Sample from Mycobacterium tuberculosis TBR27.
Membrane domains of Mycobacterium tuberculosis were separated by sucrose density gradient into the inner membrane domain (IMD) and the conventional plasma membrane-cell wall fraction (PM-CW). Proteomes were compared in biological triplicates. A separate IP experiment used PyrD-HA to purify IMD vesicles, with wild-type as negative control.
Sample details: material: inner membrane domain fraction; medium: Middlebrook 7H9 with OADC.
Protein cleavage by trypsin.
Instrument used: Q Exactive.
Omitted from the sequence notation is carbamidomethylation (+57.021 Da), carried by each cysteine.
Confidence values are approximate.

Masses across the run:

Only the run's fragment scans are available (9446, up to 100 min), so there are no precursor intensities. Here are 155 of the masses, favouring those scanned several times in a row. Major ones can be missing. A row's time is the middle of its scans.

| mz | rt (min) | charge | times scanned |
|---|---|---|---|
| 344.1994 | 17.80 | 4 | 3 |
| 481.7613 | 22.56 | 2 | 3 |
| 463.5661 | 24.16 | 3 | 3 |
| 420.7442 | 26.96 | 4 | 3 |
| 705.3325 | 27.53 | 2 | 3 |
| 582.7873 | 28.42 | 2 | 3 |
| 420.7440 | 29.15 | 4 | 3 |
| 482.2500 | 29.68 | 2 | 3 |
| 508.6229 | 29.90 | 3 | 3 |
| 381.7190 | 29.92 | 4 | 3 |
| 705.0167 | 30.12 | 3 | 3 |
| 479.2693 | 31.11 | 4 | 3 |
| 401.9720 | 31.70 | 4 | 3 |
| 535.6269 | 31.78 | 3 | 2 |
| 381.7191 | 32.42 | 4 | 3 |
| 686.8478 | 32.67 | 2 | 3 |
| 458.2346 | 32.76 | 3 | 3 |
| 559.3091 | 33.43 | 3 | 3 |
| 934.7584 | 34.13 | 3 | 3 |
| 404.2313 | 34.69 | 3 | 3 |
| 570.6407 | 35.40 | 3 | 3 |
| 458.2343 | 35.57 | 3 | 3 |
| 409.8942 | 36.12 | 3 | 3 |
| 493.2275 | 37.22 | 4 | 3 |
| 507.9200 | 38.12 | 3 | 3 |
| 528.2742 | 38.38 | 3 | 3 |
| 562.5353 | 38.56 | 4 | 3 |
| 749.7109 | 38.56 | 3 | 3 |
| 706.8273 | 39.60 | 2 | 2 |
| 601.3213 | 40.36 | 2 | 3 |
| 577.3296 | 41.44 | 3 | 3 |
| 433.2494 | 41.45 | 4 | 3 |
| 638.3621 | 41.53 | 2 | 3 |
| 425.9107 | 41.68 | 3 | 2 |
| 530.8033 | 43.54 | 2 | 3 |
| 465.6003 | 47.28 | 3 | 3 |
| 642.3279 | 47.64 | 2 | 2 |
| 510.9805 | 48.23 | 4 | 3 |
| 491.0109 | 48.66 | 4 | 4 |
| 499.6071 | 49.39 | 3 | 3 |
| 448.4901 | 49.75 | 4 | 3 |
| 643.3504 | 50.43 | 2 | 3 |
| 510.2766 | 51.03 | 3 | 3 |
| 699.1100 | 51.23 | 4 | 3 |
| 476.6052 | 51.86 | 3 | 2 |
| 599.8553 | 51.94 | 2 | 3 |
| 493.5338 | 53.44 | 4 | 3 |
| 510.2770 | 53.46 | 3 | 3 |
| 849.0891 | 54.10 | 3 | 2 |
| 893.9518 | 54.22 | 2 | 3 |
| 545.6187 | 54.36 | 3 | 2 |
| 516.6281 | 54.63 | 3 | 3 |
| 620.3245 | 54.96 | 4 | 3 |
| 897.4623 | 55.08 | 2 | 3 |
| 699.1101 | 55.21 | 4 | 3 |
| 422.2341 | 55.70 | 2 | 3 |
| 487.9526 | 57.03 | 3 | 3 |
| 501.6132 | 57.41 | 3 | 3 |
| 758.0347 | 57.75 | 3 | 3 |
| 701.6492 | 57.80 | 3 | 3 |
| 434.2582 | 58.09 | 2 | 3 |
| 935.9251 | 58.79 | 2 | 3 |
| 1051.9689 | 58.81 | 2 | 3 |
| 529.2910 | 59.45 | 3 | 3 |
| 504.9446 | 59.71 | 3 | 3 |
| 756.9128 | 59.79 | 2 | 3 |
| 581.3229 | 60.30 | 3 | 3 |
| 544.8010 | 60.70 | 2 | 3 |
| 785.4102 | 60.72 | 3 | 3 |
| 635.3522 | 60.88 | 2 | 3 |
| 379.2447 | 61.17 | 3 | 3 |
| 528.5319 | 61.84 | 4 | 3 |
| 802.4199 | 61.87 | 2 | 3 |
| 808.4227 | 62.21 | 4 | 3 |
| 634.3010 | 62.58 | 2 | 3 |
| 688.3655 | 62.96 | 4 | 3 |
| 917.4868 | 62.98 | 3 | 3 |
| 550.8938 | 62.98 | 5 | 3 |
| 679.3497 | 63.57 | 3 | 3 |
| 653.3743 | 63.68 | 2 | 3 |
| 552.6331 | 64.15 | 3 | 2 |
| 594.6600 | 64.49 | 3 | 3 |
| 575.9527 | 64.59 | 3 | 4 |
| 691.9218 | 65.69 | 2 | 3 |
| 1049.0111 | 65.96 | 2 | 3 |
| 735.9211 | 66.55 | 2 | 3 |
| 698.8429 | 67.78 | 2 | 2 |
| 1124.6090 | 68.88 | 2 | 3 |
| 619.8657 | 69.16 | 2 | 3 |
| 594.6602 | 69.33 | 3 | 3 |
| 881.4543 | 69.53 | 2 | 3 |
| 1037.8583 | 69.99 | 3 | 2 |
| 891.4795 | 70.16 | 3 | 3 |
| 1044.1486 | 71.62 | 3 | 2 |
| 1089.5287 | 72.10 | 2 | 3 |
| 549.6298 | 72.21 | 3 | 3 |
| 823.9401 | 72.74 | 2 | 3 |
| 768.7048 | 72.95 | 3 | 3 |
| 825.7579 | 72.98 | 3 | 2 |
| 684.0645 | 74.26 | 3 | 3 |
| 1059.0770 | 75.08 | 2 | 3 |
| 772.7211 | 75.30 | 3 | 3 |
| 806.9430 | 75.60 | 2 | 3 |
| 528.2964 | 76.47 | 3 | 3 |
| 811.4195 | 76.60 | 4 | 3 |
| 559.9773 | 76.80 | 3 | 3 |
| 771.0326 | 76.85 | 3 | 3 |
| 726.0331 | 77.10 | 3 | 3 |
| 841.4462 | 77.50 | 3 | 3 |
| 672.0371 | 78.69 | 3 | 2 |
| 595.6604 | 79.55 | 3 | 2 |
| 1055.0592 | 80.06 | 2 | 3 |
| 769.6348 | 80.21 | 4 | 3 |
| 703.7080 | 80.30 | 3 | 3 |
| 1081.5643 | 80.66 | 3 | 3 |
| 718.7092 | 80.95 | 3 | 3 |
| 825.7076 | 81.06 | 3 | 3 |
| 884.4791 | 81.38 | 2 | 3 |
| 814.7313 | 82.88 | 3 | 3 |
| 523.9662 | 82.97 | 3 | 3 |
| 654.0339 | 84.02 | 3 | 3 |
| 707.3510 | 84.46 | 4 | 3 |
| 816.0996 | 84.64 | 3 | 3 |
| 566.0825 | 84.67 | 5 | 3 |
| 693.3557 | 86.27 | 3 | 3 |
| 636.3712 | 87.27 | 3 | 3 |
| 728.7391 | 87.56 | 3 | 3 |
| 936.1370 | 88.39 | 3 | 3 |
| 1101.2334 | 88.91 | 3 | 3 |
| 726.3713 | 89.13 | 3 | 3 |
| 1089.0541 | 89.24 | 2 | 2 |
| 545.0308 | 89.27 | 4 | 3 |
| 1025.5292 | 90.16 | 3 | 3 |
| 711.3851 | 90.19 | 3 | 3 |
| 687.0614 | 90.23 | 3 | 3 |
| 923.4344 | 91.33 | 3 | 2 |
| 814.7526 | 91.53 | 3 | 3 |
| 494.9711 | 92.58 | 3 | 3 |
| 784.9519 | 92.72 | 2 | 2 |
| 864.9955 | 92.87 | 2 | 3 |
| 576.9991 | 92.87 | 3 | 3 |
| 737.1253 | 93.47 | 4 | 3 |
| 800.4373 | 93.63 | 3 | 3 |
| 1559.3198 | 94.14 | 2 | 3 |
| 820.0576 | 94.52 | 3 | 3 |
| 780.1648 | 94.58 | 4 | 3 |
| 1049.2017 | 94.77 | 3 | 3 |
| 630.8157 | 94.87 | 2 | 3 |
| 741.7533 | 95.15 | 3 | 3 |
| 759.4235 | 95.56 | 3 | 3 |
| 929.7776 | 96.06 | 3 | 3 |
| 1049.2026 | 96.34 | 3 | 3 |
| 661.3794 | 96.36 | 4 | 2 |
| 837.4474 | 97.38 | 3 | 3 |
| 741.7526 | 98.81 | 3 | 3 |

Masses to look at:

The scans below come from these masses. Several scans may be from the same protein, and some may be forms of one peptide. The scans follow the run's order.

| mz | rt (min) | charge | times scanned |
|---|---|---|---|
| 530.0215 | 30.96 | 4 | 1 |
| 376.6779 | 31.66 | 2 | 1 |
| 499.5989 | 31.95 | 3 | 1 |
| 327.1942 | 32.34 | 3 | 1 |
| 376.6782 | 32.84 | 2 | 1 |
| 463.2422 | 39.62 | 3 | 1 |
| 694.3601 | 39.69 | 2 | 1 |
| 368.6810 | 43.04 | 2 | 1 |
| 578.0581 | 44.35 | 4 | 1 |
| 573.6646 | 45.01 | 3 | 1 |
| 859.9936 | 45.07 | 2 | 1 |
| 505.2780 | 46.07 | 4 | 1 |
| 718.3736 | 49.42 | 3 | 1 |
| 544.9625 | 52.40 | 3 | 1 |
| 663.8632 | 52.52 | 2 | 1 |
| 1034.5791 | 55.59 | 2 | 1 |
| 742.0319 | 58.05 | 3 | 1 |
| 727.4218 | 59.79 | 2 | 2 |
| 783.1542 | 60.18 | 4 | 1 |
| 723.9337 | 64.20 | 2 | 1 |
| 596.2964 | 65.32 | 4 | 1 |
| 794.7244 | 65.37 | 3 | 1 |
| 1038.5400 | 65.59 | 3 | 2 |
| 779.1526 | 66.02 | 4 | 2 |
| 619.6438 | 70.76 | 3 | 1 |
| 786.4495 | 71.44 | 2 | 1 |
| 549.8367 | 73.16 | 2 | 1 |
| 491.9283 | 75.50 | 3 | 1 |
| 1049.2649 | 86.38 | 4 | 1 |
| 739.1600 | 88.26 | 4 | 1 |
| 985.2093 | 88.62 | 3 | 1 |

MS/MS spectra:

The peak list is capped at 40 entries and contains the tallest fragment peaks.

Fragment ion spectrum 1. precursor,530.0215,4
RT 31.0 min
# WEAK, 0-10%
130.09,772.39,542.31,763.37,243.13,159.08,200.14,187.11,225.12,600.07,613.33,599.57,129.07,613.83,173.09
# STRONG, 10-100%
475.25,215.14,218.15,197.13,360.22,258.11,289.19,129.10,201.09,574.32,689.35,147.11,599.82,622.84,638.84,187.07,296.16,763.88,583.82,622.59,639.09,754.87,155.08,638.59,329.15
Shortlist:
1. EIAETKKTDLNANDVDAAAK [90%]
From: Large ribosomal subunit protein uL11 (rplK, P9WHE5)
Peaks accounted for:
m/z 129.10: y1-18
m/z 130.09: y1-17
m/z 147.11: y1
m/z 159.08: internal-DA-28
m/z 173.09: internal-AE-28
m/z 187.07: internal-DA
m/z 200.14: y2-18
m/z 201.09: internal-AE
m/z 215.14: a2
m/z 218.15: y2
m/z 225.12: b2-18
m/z 243.13: b2
m/z 258.11: internal-DAA
m/z 289.19: y3
m/z 296.16: b3-18
m/z 329.15: internal-NDV
m/z 360.22: y4
m/z 475.25: y5
m/z 574.32: y6
m/z 689.35: y7
m/z 763.37: b14-18(2+)
m/z 763.88: b14-17(2+)
m/z 772.39: b14(2+)

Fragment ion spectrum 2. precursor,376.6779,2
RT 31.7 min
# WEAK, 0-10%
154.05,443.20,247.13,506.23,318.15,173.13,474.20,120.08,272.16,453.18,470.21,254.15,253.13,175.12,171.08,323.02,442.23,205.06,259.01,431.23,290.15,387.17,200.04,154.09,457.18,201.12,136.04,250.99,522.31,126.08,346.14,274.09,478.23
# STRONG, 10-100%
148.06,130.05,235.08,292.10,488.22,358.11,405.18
Shortlist:
1. SM[+15.9949]GITVE [99%]
From: Large ribosomal subunit protein uL11 (rplK, P9WHE5)
Peaks accounted for:
m/z 130.05: y1-18
m/z 148.06: y1
m/z 171.08: b2-64
m/z 173.13: internal-TV-28
m/z 201.12: internal-TV
m/z 205.06: internal-M[+15.9949]G
m/z 235.08: b2
m/z 247.13: y2
m/z 254.15: internal-GIT-18
m/z 272.16: internal-GIT
m/z 274.09: b3-18
m/z 292.10: b3
m/z 318.15: internal-M[+15.9949]GI
m/z 387.17: b4-18
m/z 405.18: b4
m/z 442.23: b5-64
m/z 478.23: a5
m/z 488.22: b5-18
m/z 506.23: b5

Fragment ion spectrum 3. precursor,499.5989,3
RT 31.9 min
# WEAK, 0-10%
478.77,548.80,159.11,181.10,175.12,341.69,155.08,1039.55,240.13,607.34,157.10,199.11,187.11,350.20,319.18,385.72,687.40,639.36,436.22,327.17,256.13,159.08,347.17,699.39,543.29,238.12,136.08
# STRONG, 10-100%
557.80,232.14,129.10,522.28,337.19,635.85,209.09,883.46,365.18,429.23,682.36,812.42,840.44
Shortlist:
1. EPGVASVSAPVRDGR [99%]
From: IclR family transcriptional regulator (kdgR, A0A045IAK0)
Peaks accounted for:
m/z 129.10: internal-GV-28
m/z 155.08: internal-PG
m/z 157.10: internal-GV
m/z 159.08: internal-AS
m/z 159.11: internal-SV-28
m/z 175.12: y1
m/z 187.11: internal-SV
m/z 199.11: a2
m/z 209.09: b2-18
m/z 232.14: y2
m/z 256.13: a3
m/z 341.69: y6-17(2+)
m/z 347.17: y3
m/z 350.20: y6(2+)
m/z 365.18: b4-18
m/z 385.72: y7(2+)
m/z 429.23: y8(2+)
m/z 436.22: b5-18
m/z 478.77: y9(2+)
m/z 522.28: y10(2+)
m/z 548.80: y11-18(2+)
m/z 557.80: y11(2+)
m/z 607.34: y12(2+)
m/z 635.85: y13(2+)
m/z 682.36: y6-17
m/z 699.39: y6
m/z 840.44: y8-17

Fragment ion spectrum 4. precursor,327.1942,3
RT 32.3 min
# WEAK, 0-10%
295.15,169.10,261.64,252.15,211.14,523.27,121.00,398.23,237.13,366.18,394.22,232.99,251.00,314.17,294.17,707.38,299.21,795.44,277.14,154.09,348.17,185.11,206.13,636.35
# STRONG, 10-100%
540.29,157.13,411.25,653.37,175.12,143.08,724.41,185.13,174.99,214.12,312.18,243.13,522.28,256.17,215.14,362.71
Shortlist:
1. LAAALEVHR [99%]
From: IclR family transcriptional regulator (kdgR, A0A045IAK0)
Peaks accounted for:
m/z 143.08: internal-AA
m/z 157.13: a2
m/z 175.12: y1
m/z 185.13: b2
m/z 206.13: y3(2+)
m/z 214.12: internal-AAA
m/z 215.14: internal-LE-28
m/z 237.13: internal-VH
m/z 243.13: internal-LE
m/z 256.17: b3
m/z 261.64: y4-18(2+)
m/z 294.17: y2-18
m/z 295.15: y2-17
m/z 312.18: y2
m/z 314.17: internal-ALE
m/z 348.17: internal-EVH-18
m/z 362.71: y6(2+)
m/z 366.18: internal-EVH
m/z 394.22: y3-17
m/z 398.23: y7(2+)
m/z 411.25: y3
m/z 522.28: y4-18
m/z 523.27: y4-17
m/z 540.29: y4
m/z 636.35: y5-17
m/z 653.37: y5
m/z 707.38: y6-17
m/z 724.41: y6
m/z 795.44: y7

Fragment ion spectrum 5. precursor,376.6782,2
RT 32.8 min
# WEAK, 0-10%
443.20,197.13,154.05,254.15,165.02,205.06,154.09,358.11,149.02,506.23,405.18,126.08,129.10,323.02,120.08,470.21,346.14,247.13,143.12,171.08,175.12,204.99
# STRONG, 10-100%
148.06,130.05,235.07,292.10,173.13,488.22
The same precursor as scan 2. The peaks in common include that scan's b2, b3, b4, b5, y1 and y2.
Shortlist:
1. SM[+15.9949]GITVE [99%]
From: Large ribosomal subunit protein uL11 (rplK, P9WHE5)
Peaks accounted for:
m/z 130.05: y1-18
m/z 148.06: y1
m/z 171.08: b2-64
m/z 205.06: internal-M[+15.9949]G
m/z 235.07: b2
m/z 247.13: y2
m/z 292.10: b3
m/z 405.18: b4
m/z 488.22: b5-18
m/z 506.23: b5

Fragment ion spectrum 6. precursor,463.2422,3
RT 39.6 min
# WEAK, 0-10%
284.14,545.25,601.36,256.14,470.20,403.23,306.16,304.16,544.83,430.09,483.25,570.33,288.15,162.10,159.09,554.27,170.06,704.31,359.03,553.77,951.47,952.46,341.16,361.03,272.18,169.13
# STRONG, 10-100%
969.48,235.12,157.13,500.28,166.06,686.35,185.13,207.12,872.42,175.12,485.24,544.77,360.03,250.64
Shortlist:
1. LAPHPWGEPVER [99%]
From: Uncharacterized protein Rv0906 (Rv0906, P9WKP3)
Peaks accounted for:
m/z 157.13: a2
m/z 159.09: immonium W
m/z 175.12: y1
m/z 185.13: b2
m/z 207.12: internal-PH-28
m/z 235.12: internal-PH
m/z 250.64: y4(2+)
m/z 256.14: internal-PW-28
m/z 284.14: internal-PW
m/z 304.16: y2
m/z 306.16: internal-APH
m/z 341.16: internal-PWG
m/z 403.23: y3
m/z 470.20: internal-PWGE
m/z 483.25: y4-17
m/z 485.24: y8(2+)
m/z 500.28: y4
m/z 544.77: y9-18(2+)
m/z 545.25: y9-17(2+)
m/z 553.77: y9(2+)
m/z 554.27: y9(2+)+i
m/z 686.35: y6
m/z 704.31: internal-PHPWGE
m/z 872.42: y7
m/z 951.47: y8-18
m/z 952.46: y8-17
m/z 969.48: y8

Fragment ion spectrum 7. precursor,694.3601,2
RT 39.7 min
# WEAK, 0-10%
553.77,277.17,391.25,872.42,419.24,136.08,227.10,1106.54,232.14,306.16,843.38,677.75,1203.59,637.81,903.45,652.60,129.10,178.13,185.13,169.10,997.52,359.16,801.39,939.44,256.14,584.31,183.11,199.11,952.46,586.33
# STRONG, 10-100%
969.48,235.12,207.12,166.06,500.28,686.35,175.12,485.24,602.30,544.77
The same neutral mass as scan 6, in a different charge state and at about the same time. Shared peaks include that scan's b2, y1, y4, y6, y8, y8(2+) and y9(2+).
Shortlist:
1. LAPHPWGEPVER [99%]
From: Uncharacterized protein Rv0906 (Rv0906, P9WKP3)
Peaks accounted for:
m/z 169.10: internal-AP
m/z 175.12: y1
m/z 185.13: b2
m/z 199.11: internal-EP-28
m/z 207.12: internal-PH-28
m/z 227.10: internal-EP
m/z 235.12: internal-PH
m/z 306.16: internal-APH
m/z 391.25: a4
m/z 419.24: b4
m/z 485.24: y8(2+)
m/z 500.28: y4
m/z 544.77: y9-18(2+)
m/z 553.77: y9(2+)
m/z 602.30: y10(2+)
m/z 637.81: y11(2+)
m/z 686.35: y6
m/z 952.46: y8-17
m/z 969.48: y8
m/z 1106.54: y9
m/z 1203.59: y10

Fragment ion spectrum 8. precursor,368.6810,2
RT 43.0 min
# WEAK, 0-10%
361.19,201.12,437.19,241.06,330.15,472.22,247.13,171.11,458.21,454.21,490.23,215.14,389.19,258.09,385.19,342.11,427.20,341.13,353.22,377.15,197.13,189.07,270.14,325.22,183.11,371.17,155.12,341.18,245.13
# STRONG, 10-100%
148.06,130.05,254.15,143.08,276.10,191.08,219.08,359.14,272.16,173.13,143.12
Compared with scan 2, the neutral mass is about 15.99 Da lighter. Shared peaks include that scan's y1 and y2. Shifted by that mass: that scan's b2 to 219.08, b3 to 276.10, b4 to 389.19, b5 to 490.23.
Shortlist:
1. SMGITVE [99%]
From: Large ribosomal subunit protein uL11 (rplK, P9WHE5)
Peaks accounted for:
m/z 130.05: y1-18
m/z 143.12: internal-GI-28
m/z 148.06: y1
m/z 171.11: internal-GI
m/z 173.13: internal-TV-28
m/z 183.11: internal-TV-18
m/z 189.07: internal-MG
m/z 191.08: a2
m/z 197.13: internal-IT-18
m/z 201.12: internal-TV
m/z 215.14: internal-IT
m/z 219.08: b2
m/z 247.13: y2
m/z 254.15: internal-GIT-18
m/z 258.09: b3-18
m/z 272.16: internal-GIT
m/z 276.10: b3
m/z 361.19: a4
m/z 371.17: b4-18
m/z 389.19: b4
m/z 472.22: b5-18
m/z 490.23: b5

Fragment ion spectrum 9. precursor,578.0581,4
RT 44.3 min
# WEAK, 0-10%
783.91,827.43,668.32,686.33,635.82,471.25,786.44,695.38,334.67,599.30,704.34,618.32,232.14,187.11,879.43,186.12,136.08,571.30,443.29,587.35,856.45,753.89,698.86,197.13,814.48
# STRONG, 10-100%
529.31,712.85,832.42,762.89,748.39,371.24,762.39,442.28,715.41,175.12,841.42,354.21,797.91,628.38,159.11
Shortlist:
1. RGWAQSVAEREPGVASVSAPVR [99%]
From: IclR family transcriptional regulator (kdgR, A0A045IAK0)
Peaks accounted for:
m/z 159.11: internal-SV-28
m/z 175.12: y1
m/z 186.12: y3(2+)
m/z 187.11: internal-SV
m/z 197.13: internal-PV
m/z 334.67: b6-18(2+)
m/z 354.21: y3-17
m/z 371.24: y3
m/z 442.28: y4
m/z 443.29: y4+i
m/z 471.25: b4
m/z 529.31: y5
m/z 571.30: b10(2+)
m/z 599.30: b5
m/z 628.38: y6
m/z 635.82: b11(2+)
m/z 668.32: b6-18
m/z 686.33: b6
m/z 704.34: b13-17(2+)
m/z 712.85: b13(2+)
m/z 715.41: y7
m/z 762.39: b14(2+)
m/z 762.89: b14(2+)+i
m/z 786.44: y8
m/z 797.91: b15(2+)
m/z 832.42: b16-18(2+)
m/z 841.42: b16(2+)

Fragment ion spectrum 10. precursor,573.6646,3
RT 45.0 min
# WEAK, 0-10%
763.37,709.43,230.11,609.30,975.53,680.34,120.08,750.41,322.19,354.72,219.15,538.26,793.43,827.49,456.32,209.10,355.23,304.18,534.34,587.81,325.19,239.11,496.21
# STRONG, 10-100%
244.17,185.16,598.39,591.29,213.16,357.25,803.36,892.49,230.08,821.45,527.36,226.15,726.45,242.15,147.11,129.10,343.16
Shortlist:
1. VLLAHTDAATQAAVLPK [99%]
From: IclR family transcriptional regulator (kdgR, A0A045IAK0)
Peaks accounted for:
m/z 129.10: y1-18
m/z 147.11: y1
m/z 185.16: a2
m/z 209.10: internal-AH
m/z 213.16: b2
m/z 226.15: y2-18
m/z 230.11: internal-TQ
m/z 239.11: internal-HT
m/z 242.15: internal-AAV
m/z 244.17: y2
m/z 322.19: internal-LAH
m/z 355.23: internal-AAVL
m/z 357.25: y3
m/z 456.32: y4
m/z 527.36: y5
m/z 534.34: b5
m/z 587.81: b12-18(2+)
m/z 598.39: y6
m/z 709.43: y7-17
m/z 726.45: y7
m/z 750.41: b7
m/z 821.45: b8
m/z 827.49: y8
m/z 892.49: b9
m/z 975.53: b10-18

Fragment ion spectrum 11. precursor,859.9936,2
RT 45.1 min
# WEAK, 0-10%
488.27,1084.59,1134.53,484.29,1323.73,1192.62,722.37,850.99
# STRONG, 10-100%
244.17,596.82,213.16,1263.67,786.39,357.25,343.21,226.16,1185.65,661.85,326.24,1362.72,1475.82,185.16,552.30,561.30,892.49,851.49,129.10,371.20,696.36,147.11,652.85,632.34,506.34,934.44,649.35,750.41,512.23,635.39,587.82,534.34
Same neutral mass as scan 10, at another charge and at about the same time. Recurring here: scan 10's b2, b5, b7, b9, y1, y2 and y3.
Shortlist:
1. VLLAHTDAATQAAVLPK [99%]
From: IclR family transcriptional regulator (kdgR, A0A045IAK0)
Peaks accounted for:
m/z 129.10: y1-18
m/z 147.11: y1
m/z 185.16: a2
m/z 213.16: b2
m/z 226.16: y2-18
m/z 244.17: y2
m/z 326.24: b3
m/z 357.25: y3
m/z 488.27: b10-18(2+)
m/z 506.34: a5
m/z 534.34: b5
m/z 552.30: b11-18(2+)
m/z 561.30: b11(2+)
m/z 587.82: b12-18(2+)
m/z 596.82: b12(2+)
m/z 632.34: b13(2+)
m/z 635.39: b6
m/z 652.85: y13-18(2+)
m/z 661.85: y13(2+)
m/z 750.41: b7
m/z 850.99: parent-18(2+)
m/z 851.49: parent-17(2+)
m/z 892.49: b9
m/z 1084.59: y11
m/z 1185.65: y12
m/z 1263.67: b13
m/z 1475.82: b15

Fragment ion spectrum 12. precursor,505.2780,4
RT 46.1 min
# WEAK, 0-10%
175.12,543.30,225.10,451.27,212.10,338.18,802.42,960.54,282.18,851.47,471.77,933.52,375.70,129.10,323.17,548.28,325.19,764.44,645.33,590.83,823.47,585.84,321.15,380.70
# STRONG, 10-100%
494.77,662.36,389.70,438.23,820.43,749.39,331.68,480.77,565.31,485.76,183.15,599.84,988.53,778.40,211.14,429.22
Shortlist:
1. HSASRPAAPIPLASPNIYR [99%]
From: Uncharacterized protein Rv0906 (Rv0906, P9WKP3)
Peaks accounted for:
m/z 175.12: y1
m/z 183.15: internal-PI-28
m/z 211.14: internal-PI
m/z 212.10: internal-PN
m/z 225.10: b2
m/z 282.18: internal-API
m/z 321.15: y2-17
m/z 323.17: y5-17(2+)
m/z 325.19: internal-PNI
m/z 331.68: y5(2+)
m/z 338.18: y2
m/z 380.70: b8-18(2+)
m/z 389.70: b8(2+)
m/z 429.22: b9-18(2+)
m/z 438.23: b9(2+)
m/z 451.27: y3
m/z 485.76: b10-18(2+)
m/z 494.77: b10(2+)
m/z 543.30: b11(2+)
m/z 548.28: y4-17
m/z 565.31: y4
m/z 590.83: b12-18(2+)
m/z 599.84: b12(2+)
m/z 645.33: y5-17
m/z 662.36: y5
m/z 749.39: y6
m/z 778.40: b8
m/z 802.42: y7-18
m/z 820.43: y7
m/z 933.52: y8
m/z 960.54: a10
m/z 988.53: b10

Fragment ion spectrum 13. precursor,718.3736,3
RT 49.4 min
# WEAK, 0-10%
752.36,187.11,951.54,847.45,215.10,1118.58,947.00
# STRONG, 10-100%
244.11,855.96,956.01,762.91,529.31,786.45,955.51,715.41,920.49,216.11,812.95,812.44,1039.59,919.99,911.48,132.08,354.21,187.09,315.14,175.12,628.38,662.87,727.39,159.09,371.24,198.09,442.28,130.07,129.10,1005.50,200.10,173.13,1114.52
Against scan 9, this peptide measures about 156.10 Da lighter. Recurring here: scan 9's y1, y3, y4, y5, y6, y7 and y8. Moved by the same mass: scan 9's b4 to 315.14 (b3 here).
Shortlist:
1. GWAQSVAEREPGVASVSAPVR [99%]
From: IclR family transcriptional regulator (kdgR, A0A045IAK0)
Peaks accounted for:
m/z 159.09: immonium W
m/z 175.12: y1
m/z 187.11: internal-SV
m/z 200.10: internal-AQ
m/z 216.11: a2
m/z 244.11: b2
m/z 315.14: b3
m/z 354.21: y3-17
m/z 371.24: y3
m/z 442.28: y4
m/z 529.31: y5
m/z 628.38: y6
m/z 662.87: y13(2+)
m/z 715.41: y7
m/z 727.39: y14(2+)
m/z 762.91: y15(2+)
m/z 786.45: y8
m/z 812.44: y16(2+)
m/z 812.95: y16(2+)+i
m/z 847.45: y17-17(2+)
m/z 855.96: y17(2+)
m/z 911.48: y18-17(2+)
m/z 919.99: y18(2+)
m/z 920.49: y18(2+)+i
m/z 947.00: y19-17(2+)
m/z 955.51: y19(2+)
m/z 956.01: y19(2+)+i
m/z 1039.59: y11
m/z 1114.52: b10

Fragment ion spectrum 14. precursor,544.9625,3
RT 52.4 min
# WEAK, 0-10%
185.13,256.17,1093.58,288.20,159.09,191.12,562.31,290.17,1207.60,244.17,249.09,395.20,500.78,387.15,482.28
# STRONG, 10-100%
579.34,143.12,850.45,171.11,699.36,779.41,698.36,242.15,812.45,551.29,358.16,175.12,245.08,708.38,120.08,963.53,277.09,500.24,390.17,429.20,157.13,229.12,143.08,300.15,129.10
Shortlist:
1. AVAALDEIAAEPGHLR [99%]
From: IclR family transcriptional regulator (ttgV_1, A0A0K2KT58)
Peaks accounted for:
m/z 143.08: internal-AA
m/z 143.12: a2
m/z 157.13: internal-AL-28
m/z 171.11: b2
m/z 175.12: y1
m/z 185.13: internal-AL
m/z 229.12: internal-LD
m/z 242.15: b3
m/z 245.08: internal-DE
m/z 256.17: internal-AAL
m/z 288.20: y2
m/z 290.17: y5(2+)
m/z 300.15: internal-ALD
m/z 358.16: internal-LDE
m/z 429.20: internal-ALDE
m/z 482.28: y4
m/z 562.31: y5-17
m/z 579.34: y5
m/z 708.38: y6
m/z 779.41: y7
m/z 850.45: y8
m/z 963.53: y9
m/z 1207.60: y11

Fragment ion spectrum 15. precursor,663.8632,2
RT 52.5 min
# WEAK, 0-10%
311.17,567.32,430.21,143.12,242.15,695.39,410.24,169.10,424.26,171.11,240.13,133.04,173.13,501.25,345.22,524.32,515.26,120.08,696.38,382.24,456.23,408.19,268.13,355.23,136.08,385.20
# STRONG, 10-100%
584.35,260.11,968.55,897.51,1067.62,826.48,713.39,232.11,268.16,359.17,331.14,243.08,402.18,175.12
Shortlist:
1. VCVAALEPAAGLR [99%]
From: IclR family transcriptional regulator (kdgR, A0A045IAK0)
Peaks accounted for:
m/z 133.04: immonium C(cam)
m/z 143.12: internal-VA-28
m/z 169.10: internal-PA
m/z 171.11: internal-VA
m/z 175.12: y1
m/z 232.11: a2
m/z 240.13: internal-PAA
m/z 242.15: internal-VAA
m/z 260.11: b2
m/z 331.14: internal-CVA
m/z 345.22: y3
m/z 355.23: internal-VAAL
m/z 359.17: b3
m/z 402.18: internal-CVAA
m/z 410.24: internal-PAAGL
m/z 430.21: b4
m/z 501.25: b5
m/z 567.32: y6-17
m/z 584.35: y6
m/z 695.39: y7-18
m/z 713.39: y7
m/z 826.48: y8
m/z 897.51: y9
m/z 968.55: y10
m/z 1067.62: y11

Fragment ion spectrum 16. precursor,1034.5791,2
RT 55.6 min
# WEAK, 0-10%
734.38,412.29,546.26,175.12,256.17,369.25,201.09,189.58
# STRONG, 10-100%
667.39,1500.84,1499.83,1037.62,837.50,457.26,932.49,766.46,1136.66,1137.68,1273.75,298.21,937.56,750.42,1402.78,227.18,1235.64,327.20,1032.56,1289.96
Shortlist:
1. LLAAAEPEHVTVAVPLPGQR [99%]
From: Uncharacterized protein Rv0906 (Rv0906, P9WKP3)
Peaks accounted for:
m/z 175.12: y1
m/z 201.09: internal-AE
m/z 227.18: b2
m/z 256.17: internal-LAA
m/z 298.21: b3
m/z 327.20: internal-LAAA
m/z 369.25: b4
m/z 457.26: y4
m/z 667.39: y6
m/z 750.42: y14(2+)
m/z 766.46: y7
m/z 837.50: y8
m/z 932.49: b9
m/z 1037.62: y10
m/z 1402.78: y13
m/z 1499.83: y14
m/z 1500.84: y14+i

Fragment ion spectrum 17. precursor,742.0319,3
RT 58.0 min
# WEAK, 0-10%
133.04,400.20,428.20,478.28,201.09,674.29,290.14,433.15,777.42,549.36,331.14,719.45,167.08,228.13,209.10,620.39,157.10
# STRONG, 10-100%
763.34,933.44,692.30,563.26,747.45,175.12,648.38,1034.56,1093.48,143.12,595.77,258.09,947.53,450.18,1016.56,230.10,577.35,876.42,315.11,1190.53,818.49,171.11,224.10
Shortlist:
1. AVGVLHAVAESPCGLAELCDR [99%]
From: IclR family transcriptional regulator (kdgR, A0A045IAK0)
Peaks accounted for:
m/z 133.04: immonium C(cam)
m/z 143.12: a2
m/z 157.10: internal-VG
m/z 171.11: b2
m/z 175.12: y1
m/z 201.09: internal-AE
m/z 209.10: internal-HA
m/z 228.13: b3
m/z 230.10: internal-PC-28
m/z 258.09: internal-PC
m/z 290.14: y2
m/z 315.11: internal-PCG
m/z 331.14: internal-CGL
m/z 428.20: internal-PCGL
m/z 433.15: y3-17
m/z 450.18: y3
m/z 549.36: a6
m/z 563.26: y4
m/z 577.35: b6
m/z 595.77: y10(2+)
m/z 620.39: a7
m/z 648.38: b7
m/z 674.29: y5-18
m/z 692.30: y5
m/z 719.45: a8
m/z 747.45: b8
m/z 763.34: y6
m/z 818.49: b9
m/z 876.42: y7
m/z 933.44: y8
m/z 947.53: b10
m/z 1016.56: b11-18
m/z 1034.56: b11
m/z 1093.48: y9
m/z 1190.53: y10

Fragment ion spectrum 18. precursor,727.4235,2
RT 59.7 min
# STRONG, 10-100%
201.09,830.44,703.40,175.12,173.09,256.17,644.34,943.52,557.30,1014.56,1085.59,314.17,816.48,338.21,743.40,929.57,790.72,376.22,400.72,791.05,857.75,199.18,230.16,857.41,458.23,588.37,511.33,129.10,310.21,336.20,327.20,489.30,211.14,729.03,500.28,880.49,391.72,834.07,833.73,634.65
Shortlist:
1. GVVIAAISVSGPIDR [99%]
From: IclR family transcriptional regulator (kdgR, A0A045IAK0)
Peaks accounted for:
m/z 129.10: a2
m/z 175.12: y1
m/z 256.17: b3
m/z 500.28: y4
m/z 511.33: b6
m/z 557.30: y5
m/z 644.34: y6
m/z 743.40: y7
m/z 830.44: y8
m/z 943.52: y9
m/z 1014.56: y10
m/z 1085.59: y11

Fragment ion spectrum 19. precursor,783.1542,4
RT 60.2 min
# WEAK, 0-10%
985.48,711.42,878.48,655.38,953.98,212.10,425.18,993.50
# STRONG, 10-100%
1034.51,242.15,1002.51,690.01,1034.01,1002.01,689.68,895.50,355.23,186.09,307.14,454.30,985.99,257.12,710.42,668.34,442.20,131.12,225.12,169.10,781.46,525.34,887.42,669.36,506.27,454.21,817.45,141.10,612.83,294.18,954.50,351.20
Shortlist:
1. LQIVAGQANPAPPVGPALGQHGVNIM[+15.9949]EFCK [90%]
From: Large ribosomal subunit protein uL11 (rplK, P9WHE5)
Peaks accounted for:
m/z 141.10: internal-PA-28
m/z 169.10: internal-PA
m/z 186.09: internal-GQ
m/z 212.10: internal-NP
m/z 225.12: b2-17
m/z 242.15: b2
m/z 257.12: internal-AGQ
m/z 294.18: internal-PPV
m/z 307.14: y2
m/z 351.20: internal-PPVG
m/z 355.23: b3
m/z 454.21: y3
m/z 454.30: b4
m/z 525.34: b5
m/z 689.68: y19(3+)
m/z 690.01: y19(3+)+i
m/z 710.42: b7
m/z 711.42: b7+i
m/z 781.46: b8
m/z 878.48: b9-17
m/z 887.42: y16(2+)
m/z 895.50: b9
m/z 985.48: y18(2+)
m/z 985.99: y18(2+)+i
m/z 1002.01: y19-64(2+)
m/z 1002.51: y19-64(2+)+i
m/z 1034.01: y19(2+)
m/z 1034.51: y19(2+)+i

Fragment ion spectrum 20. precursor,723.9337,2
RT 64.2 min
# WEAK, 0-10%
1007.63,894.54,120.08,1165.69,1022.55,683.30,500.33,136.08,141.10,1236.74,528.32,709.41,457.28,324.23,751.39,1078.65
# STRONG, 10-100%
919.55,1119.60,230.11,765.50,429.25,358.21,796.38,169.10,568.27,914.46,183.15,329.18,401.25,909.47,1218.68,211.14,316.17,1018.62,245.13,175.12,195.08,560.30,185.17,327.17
Shortlist:
1. APFLVPLGVGAHLR [99%]
From: Uncharacterized protein Rv0906 (Rv0906, P9WKP3)
Peaks accounted for:
m/z 120.08: immonium F
m/z 141.10: a2
m/z 169.10: b2
m/z 175.12: y1
m/z 316.17: b3
m/z 358.21: internal-PFL
m/z 401.25: a4
m/z 429.25: b4
m/z 457.28: internal-PFLV
m/z 500.33: a5
m/z 528.32: b5
m/z 709.41: y7
m/z 894.54: b9
m/z 919.55: y9
m/z 1018.62: y10

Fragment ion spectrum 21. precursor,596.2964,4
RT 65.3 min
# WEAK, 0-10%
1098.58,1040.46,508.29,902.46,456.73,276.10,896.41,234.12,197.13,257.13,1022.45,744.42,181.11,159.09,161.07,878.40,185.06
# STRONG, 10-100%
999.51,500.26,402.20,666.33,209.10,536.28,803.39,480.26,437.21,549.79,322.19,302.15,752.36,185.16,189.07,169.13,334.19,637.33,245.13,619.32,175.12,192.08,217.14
Shortlist:
1. AHLDVTDSGSGMLVPVHWGTFR [99%]
From: Uncharacterized protein Rv0906 (Rv0906, P9WKP3)
Peaks accounted for:
m/z 159.09: immonium W
m/z 161.07: internal-GM-28
m/z 169.13: internal-VP-28
m/z 175.12: y1
m/z 181.11: a2
m/z 189.07: internal-GM
m/z 197.13: internal-VP
m/z 209.10: b2
m/z 217.14: internal-ML-28
m/z 245.13: internal-ML
m/z 276.10: internal-SGM
m/z 302.15: internal-GML
m/z 322.19: b3
m/z 334.19: internal-PVH
m/z 402.20: y6(2+)
m/z 437.21: b4
m/z 480.26: y4
m/z 500.26: y8(2+)
m/z 508.29: a5
m/z 536.28: b5
m/z 549.79: y9(2+)
m/z 619.32: b6-18
m/z 637.33: b6
m/z 666.33: y5
m/z 752.36: b7
m/z 803.39: y6
m/z 878.40: b9-18
m/z 896.41: b9
m/z 902.46: y7
m/z 999.51: y8
m/z 1022.45: b11-18
m/z 1040.46: b11
m/z 1098.58: y9

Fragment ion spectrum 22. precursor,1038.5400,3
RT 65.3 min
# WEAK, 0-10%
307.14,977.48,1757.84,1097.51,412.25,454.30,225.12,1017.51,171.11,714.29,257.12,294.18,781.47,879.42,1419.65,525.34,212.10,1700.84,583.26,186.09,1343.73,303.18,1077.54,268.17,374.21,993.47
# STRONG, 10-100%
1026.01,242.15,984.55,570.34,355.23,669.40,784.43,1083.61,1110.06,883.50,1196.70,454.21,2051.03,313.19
Compared with scan 19, this peptide measures about 15.99 Da lighter. Recurring here: scan 19's b2, b3, b4, b5, b8, y2 and y3. Moved by the same mass, divided by the ion's charge: scan 19's y16(2+) to 879.42, y18(2+) to 977.48, y19(2+) to 1026.01.
Shortlist:
1. LQIVAGQANPAPPVGPALGQHGVNIMEFCK [99%]
From: Large ribosomal subunit protein uL11 (rplK, P9WHE5)
Peaks accounted for:
m/z 171.11: internal-VA
m/z 186.09: internal-GQ
m/z 212.10: internal-NP
m/z 225.12: b2-17
m/z 242.15: b2
m/z 257.12: internal-AGQ
m/z 294.18: internal-PPV
m/z 307.14: y2
m/z 355.23: b3
m/z 412.25: internal-QIVA
m/z 454.21: y3
m/z 454.30: b4
m/z 525.34: b5
m/z 583.26: y4
m/z 714.29: y5
m/z 781.47: b8
m/z 879.42: y16(2+)
m/z 977.48: y18(2+)
m/z 1017.51: y19-17(2+)
m/z 1026.01: y19(2+)
m/z 1097.51: y9
m/z 1110.06: y21(2+)
m/z 1419.65: y12
m/z 1700.84: y15
m/z 1757.84: y16
m/z 2051.03: y19

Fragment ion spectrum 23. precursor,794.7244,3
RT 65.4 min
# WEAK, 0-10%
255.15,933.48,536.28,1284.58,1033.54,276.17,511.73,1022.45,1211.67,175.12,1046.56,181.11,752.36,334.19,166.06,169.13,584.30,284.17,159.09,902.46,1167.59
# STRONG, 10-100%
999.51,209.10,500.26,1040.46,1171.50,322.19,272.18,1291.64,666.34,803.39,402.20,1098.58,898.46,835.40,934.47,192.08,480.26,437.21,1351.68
Same neutral mass as scan 21, at another charge and at about the same time. Shared peaks include that scan's y4, y5, y6, y6(2+), y7, y8, y8(2+) and y9.
Shortlist:
1. AHLDVTDSGSGMLVPVHWGTFR [99%]
From: Uncharacterized protein Rv0906 (Rv0906, P9WKP3)
Peaks accounted for:
m/z 159.09: immonium W
m/z 175.12: y1
m/z 181.11: a2
m/z 209.10: b2
m/z 322.19: b3
m/z 334.19: internal-PVH
m/z 402.20: y6(2+)
m/z 437.21: b4
m/z 480.26: y4
m/z 500.26: y8(2+)
m/z 511.73: b11-18(2+)
m/z 536.28: b5
m/z 666.34: y5
m/z 752.36: b7
m/z 803.39: y6
m/z 902.46: y7
m/z 999.51: y8
m/z 1022.45: b11-18
m/z 1040.46: b11
m/z 1098.58: y9
m/z 1171.50: b12
m/z 1211.67: y10
m/z 1284.58: b13

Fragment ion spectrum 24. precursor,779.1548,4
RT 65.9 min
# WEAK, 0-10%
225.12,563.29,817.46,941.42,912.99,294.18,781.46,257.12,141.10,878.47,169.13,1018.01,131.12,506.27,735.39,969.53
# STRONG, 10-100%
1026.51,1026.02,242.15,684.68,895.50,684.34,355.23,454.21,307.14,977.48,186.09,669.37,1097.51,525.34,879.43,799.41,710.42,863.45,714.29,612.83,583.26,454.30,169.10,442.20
The same neutral mass as scan 22, at another charge. The peaks in common include that scan's y2, y3, y4, y5, y9, y16(2+), y18(2+) and y19(2+).
Shortlist:
1. LQIVAGQANPAPPVGPALGQHGVNIMEFCK [99%]
From: Large ribosomal subunit protein uL11 (rplK, P9WHE5)
Peaks accounted for:
m/z 141.10: internal-PA-28
m/z 169.10: internal-PA
m/z 186.09: internal-GQ
m/z 225.12: b2-17
m/z 242.15: b2
m/z 257.12: internal-AGQ
m/z 294.18: internal-PPV
m/z 307.14: y2
m/z 355.23: b3
m/z 454.21: y3
m/z 454.30: b4
m/z 525.34: b5
m/z 583.26: y4
m/z 684.34: y19(3+)
m/z 684.68: y19(3+)+i
m/z 710.42: b7
m/z 714.29: y5
m/z 781.46: b8
m/z 878.47: b9-17
m/z 879.43: y16(2+)
m/z 895.50: b9
m/z 941.42: y7
m/z 977.48: y18(2+)
m/z 1026.02: y19(2+)
m/z 1026.51: y19(2+)+i
m/z 1097.51: y9

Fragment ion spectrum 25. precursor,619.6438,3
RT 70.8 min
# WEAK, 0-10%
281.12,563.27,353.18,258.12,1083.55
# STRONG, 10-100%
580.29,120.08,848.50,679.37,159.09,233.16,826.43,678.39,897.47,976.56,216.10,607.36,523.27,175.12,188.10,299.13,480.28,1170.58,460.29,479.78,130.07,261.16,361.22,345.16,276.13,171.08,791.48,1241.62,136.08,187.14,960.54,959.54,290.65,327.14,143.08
Shortlist:
1. NTTLWASWAFVGPNHR [99%]
From: Uncharacterized protein Rv0906 (Rv0906, P9WKP3)
Peaks accounted for:
m/z 120.08: immonium F
m/z 159.09: immonium W
m/z 175.12: y1
m/z 188.10: a2
m/z 216.10: b2
m/z 258.12: internal-WA
m/z 290.65: y5(2+)
m/z 299.13: b3-18
m/z 327.14: internal-WAS-18
m/z 345.16: internal-WAS
m/z 523.27: y4
m/z 563.27: y5-17
m/z 580.29: y5
m/z 826.43: y7
m/z 897.47: y8
m/z 1083.55: y9
m/z 1170.58: y10
m/z 1241.62: y11
Likely also present: LFQGLAFVVSR [z=2] - b2 261.16, y3 361.22, y4 460.29, y5 607.36, y6 678.39, y7 791.48, y8 848.50, y9 976.56

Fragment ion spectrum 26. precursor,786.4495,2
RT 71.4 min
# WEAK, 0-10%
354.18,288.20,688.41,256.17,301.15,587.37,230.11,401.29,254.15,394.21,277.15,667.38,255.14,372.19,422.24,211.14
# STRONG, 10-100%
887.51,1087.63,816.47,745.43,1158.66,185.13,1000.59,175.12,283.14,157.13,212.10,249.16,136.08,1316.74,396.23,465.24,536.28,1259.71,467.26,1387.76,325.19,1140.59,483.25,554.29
Shortlist:
1. LAAGTASLAAGTWLLR [99%]
From: Uncharacterized protein Rv0906 (Rv0906, P9WKP3)
Peaks accounted for:
m/z 157.13: a2
m/z 175.12: y1
m/z 185.13: b2
m/z 212.10: internal-AGT-18
m/z 230.11: internal-AGT
m/z 256.17: b3
m/z 288.20: y2
m/z 301.15: internal-AAGT
m/z 396.23: b5-18
m/z 401.29: y3
m/z 467.26: b6-18
m/z 554.29: b7-18
m/z 587.37: y4
m/z 667.38: b8-18
m/z 688.41: y5
m/z 745.43: y6
m/z 816.47: y7
m/z 887.51: y8
m/z 1000.59: y9
m/z 1087.63: y10
m/z 1158.66: y11
m/z 1259.71: y12
m/z 1316.74: y13
m/z 1387.76: y14

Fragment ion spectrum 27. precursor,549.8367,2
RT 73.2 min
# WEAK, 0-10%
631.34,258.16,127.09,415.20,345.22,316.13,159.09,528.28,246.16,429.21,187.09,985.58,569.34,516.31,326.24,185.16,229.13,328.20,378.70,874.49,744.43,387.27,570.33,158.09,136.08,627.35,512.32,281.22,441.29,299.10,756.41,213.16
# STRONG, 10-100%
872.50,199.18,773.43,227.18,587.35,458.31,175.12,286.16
Shortlist:
1. LIVWELVAR [99%]
From: Uncharacterized protein Rv0906 (Rv0906, P9WKP3)
Peaks accounted for:
m/z 158.09: y1-17
m/z 159.09: immonium W
m/z 175.12: y1
m/z 185.16: internal-IV-28
m/z 199.18: a2
m/z 213.16: internal-IV
m/z 227.18: b2
m/z 229.13: y2-17
m/z 246.16: y2
m/z 258.16: internal-VW-28
m/z 286.16: internal-VW
m/z 316.13: internal-WE
m/z 326.24: b3
m/z 328.20: y3-17
m/z 345.22: y3
m/z 378.70: y6-17(2+)
m/z 415.20: internal-VWE
m/z 429.21: internal-WEL
m/z 441.29: y4-17
m/z 458.31: y4
m/z 512.32: b4
m/z 528.28: internal-IVWE
m/z 569.34: y5-18
m/z 587.35: y5
m/z 756.41: y6-17
m/z 773.43: y6
m/z 872.50: y7
m/z 985.58: y8
Likely also present: LLAENYGAAIDEVLR [z=3] - y3 387.27, y4 516.31, y5 631.34, y6 744.43

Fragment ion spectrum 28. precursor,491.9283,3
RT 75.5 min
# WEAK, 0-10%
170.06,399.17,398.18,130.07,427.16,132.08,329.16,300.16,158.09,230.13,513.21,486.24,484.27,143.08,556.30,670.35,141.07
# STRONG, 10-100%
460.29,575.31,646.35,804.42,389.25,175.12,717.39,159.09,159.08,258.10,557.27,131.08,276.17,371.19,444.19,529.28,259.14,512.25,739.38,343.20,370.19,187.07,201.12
Shortlist:
1. WAADLLSAADALTR [99%]
From: IclR family transcriptional regulator (kdgR, A0A045IAK0)
Peaks accounted for:
m/z 131.08: internal-SA-28
m/z 141.07: internal-SA-18
m/z 143.08: internal-AA
m/z 158.09: y1-17
m/z 159.08: internal-SA
m/z 159.09: immonium W
m/z 175.12: y1
m/z 187.07: internal-AD
m/z 201.12: internal-LS
m/z 230.13: a2
m/z 258.10: internal-AAD
m/z 259.14: y2-17
m/z 276.17: y2
m/z 300.16: internal-ADL
m/z 329.16: b3
m/z 343.20: internal-LSAA
m/z 371.19: internal-AADL
m/z 389.25: y3
m/z 444.19: b4
m/z 460.29: y4
m/z 529.28: a5
m/z 557.27: b5
m/z 575.31: y5
m/z 646.35: y6
m/z 717.39: y7
m/z 739.38: b7-18
m/z 804.42: y8

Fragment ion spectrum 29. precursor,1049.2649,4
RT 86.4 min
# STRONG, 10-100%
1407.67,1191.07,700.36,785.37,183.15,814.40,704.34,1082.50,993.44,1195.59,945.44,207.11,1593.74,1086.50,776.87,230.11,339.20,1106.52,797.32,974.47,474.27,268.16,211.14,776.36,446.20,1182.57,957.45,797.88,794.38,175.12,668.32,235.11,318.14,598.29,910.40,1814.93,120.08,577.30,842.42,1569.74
Shortlist:
1. SFTQIGADHGPFDLTLLPIGAYNTAWPDIHMNPEEAVR [90%]
From: Uncharacterized protein Rv0906 (Rv0906, P9WKP3)
Peaks accounted for:
m/z 120.08: immonium F
m/z 175.12: y1
m/z 183.15: internal-LP-28
m/z 207.11: a2
m/z 211.14: internal-LP
m/z 230.11: internal-TQ
m/z 235.11: b2
m/z 268.16: internal-PIG
m/z 318.14: b3-18
m/z 339.20: internal-PIGA
m/z 446.20: b4-18
m/z 474.27: y4
m/z 577.30: b5
m/z 598.29: y10(2+)
m/z 700.36: y6
m/z 704.34: y12(2+)
m/z 785.37: b15-18(2+)
m/z 794.38: b15(2+)
m/z 814.40: y7
m/z 945.44: y8
m/z 957.45: b9
m/z 1082.50: y9
m/z 1191.07: y21(2+)
m/z 1195.59: y10
m/z 1407.67: y12
m/z 1569.74: b15-18
m/z 1593.74: y13

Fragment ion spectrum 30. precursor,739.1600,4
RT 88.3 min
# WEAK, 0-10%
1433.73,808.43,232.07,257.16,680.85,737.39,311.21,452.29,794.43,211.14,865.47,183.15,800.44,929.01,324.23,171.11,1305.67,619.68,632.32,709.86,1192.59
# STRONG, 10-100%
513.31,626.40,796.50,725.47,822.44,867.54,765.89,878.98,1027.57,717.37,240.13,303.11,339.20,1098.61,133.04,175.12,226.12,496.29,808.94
Shortlist:
1. LGPAITELATHVDDPLLVACAAVLPQLR [99%]
From: IclR family transcriptional regulator (kdgR, A0A045IAK0)
Peaks accounted for:
m/z 133.04: immonium C(cam)
m/z 171.11: b2
m/z 175.12: y1
m/z 183.15: internal-PL-28
m/z 211.14: internal-PL
m/z 226.12: internal-PQ
m/z 232.07: internal-AC
m/z 257.16: y4(2+)
m/z 303.11: internal-ACA
m/z 311.21: a4
m/z 324.23: internal-PLL
m/z 339.20: b4
m/z 452.29: b5
m/z 496.29: y4-17
m/z 513.31: y4
m/z 626.40: y5
m/z 717.37: b14(2+)
m/z 725.47: y6
m/z 765.89: b15(2+)
m/z 796.50: y7
m/z 822.44: b16(2+)
m/z 867.54: y8
m/z 878.98: b17(2+)
m/z 1027.57: y9
m/z 1098.61: y10
m/z 1433.73: b14

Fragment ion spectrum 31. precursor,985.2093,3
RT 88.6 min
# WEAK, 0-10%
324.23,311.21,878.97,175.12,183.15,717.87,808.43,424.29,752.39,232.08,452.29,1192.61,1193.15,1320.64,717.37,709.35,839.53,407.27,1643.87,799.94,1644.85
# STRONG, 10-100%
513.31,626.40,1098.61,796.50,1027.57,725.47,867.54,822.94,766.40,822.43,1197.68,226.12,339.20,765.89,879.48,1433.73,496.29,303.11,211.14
Same neutral mass as scan 30, in a different charge state and at about the same time. Shared peaks include that scan's y1, y4, y5, y6, y7, y8, y9 and y10.
Shortlist:
1. LGPAITELATHVDDPLLVACAAVLPQLR [99%]
From: IclR family transcriptional regulator (kdgR, A0A045IAK0)
Peaks accounted for:
m/z 175.12: y1
m/z 183.15: internal-PL-28
m/z 211.14: internal-PL
m/z 226.12: internal-PQ
m/z 232.08: internal-AC
m/z 303.11: internal-ACA
m/z 311.21: a4
m/z 324.23: internal-PLL
m/z 339.20: b4
m/z 424.29: a5
m/z 452.29: b5
m/z 496.29: y4-17
m/z 513.31: y4
m/z 626.40: y5
m/z 717.37: b14(2+)
m/z 717.87: b14(2+)+i
m/z 725.47: y6
m/z 765.89: b15(2+)
m/z 766.40: b15(2+)+i
m/z 796.50: y7
m/z 822.43: b16(2+)
m/z 822.94: b16(2+)+i
m/z 867.54: y8
m/z 878.97: b17(2+)
m/z 879.48: b17(2+)+i
m/z 1027.57: y9
m/z 1098.61: y10
m/z 1197.68: y11
m/z 1433.73: b14
m/z 1643.87: b16

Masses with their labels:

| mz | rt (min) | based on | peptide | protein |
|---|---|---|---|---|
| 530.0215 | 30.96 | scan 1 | EIAETKKTDLNANDVDAAAK | rplK |
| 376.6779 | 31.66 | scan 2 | SM[+15.9949]GITVE | rplK |
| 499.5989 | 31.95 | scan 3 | EPGVASVSAPVRDGR | kdgR |
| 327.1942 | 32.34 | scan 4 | LAAALEVHR | kdgR |
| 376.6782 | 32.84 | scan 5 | SM[+15.9949]GITVE | rplK |
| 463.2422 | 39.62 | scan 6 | LAPHPWGEPVER | Rv0906 |
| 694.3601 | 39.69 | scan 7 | LAPHPWGEPVER | Rv0906 |
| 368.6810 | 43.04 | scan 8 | SMGITVE | rplK |
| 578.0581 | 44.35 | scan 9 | RGWAQSVAEREPGVASVSAPVR | kdgR |
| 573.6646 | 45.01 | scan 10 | VLLAHTDAATQAAVLPK | kdgR |
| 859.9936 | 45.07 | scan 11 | VLLAHTDAATQAAVLPK | kdgR |
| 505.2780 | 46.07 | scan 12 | HSASRPAAPIPLASPNIYR | Rv0906 |
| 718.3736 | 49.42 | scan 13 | GWAQSVAEREPGVASVSAPVR | kdgR |
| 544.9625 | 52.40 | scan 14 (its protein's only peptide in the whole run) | AVAALDEIAAEPGHLR | IclR family transcriptional regulator (A0A0K2KT58) (rests on one peptide) |
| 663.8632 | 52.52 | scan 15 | VCVAALEPAAGLR | kdgR |
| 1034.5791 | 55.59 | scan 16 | LLAAAEPEHVTVAVPLPGQR | Rv0906 |
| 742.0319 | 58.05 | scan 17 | AVGVLHAVAESPCGLAELCDR | kdgR |
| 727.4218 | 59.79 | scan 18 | GVVIAAISVSGPIDR | kdgR |
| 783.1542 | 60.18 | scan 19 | LQIVAGQANPAPPVGPALGQHGVNIM[+15.9949]EFCK | rplK |
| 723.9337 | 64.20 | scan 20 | APFLVPLGVGAHLR | Rv0906 |
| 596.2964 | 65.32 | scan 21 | AHLDVTDSGSGMLVPVHWGTFR | Rv0906 |
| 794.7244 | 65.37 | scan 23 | AHLDVTDSGSGMLVPVHWGTFR | Rv0906 |
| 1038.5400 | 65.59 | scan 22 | LQIVAGQANPAPPVGPALGQHGVNIMEFCK | rplK |
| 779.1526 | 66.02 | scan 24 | LQIVAGQANPAPPVGPALGQHGVNIMEFCK | rplK |
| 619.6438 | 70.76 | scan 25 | NTTLWASWAFVGPNHR | Rv0906 |
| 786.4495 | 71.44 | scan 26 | LAAGTASLAAGTWLLR | Rv0906 |
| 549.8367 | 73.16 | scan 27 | LIVWELVAR | Rv0906 |
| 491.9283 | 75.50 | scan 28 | WAADLLSAADALTR | kdgR |
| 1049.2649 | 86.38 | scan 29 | SFTQIGADHGPFDLTLLPIGAYNTAWPDIHMNPEEAVR | Rv0906 |
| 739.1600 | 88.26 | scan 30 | LGPAITELATHVDDPLLVACAAVLPQLR | kdgR |
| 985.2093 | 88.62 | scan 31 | LGPAITELATHVDDPLLVACAAVLPQLR | kdgR |

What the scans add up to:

- Scans 1, 2, 5, 8, 19, 22 and 24: 3 peptides of Large ribosomal subunit protein uL11 (rplK, P9WHE5). These scans cover residues 13-42, 109-128 and 136-142 of its 142 residues.
- Scans 3, 4, 9, 10, 11, 13, 15, 17, 18, 28, 30 and 31: 10 peptides of IclR family transcriptional regulator (kdgR, A0A045IAK0). These scans cover residues 13-33, 44-52, 64-91, 109-121, 140-156, 170-209 and 218-231 of its 233 residues.
- Scans 6, 7, 12, 16, 20, 21, 23, 25, 26, 27 and 29: 9 peptides of Uncharacterized protein Rv0906 (Rv0906, P9WKP3). These scans cover residues 8-23, 72-99, 185-198, 239-254 and 266-357 of its 372 residues.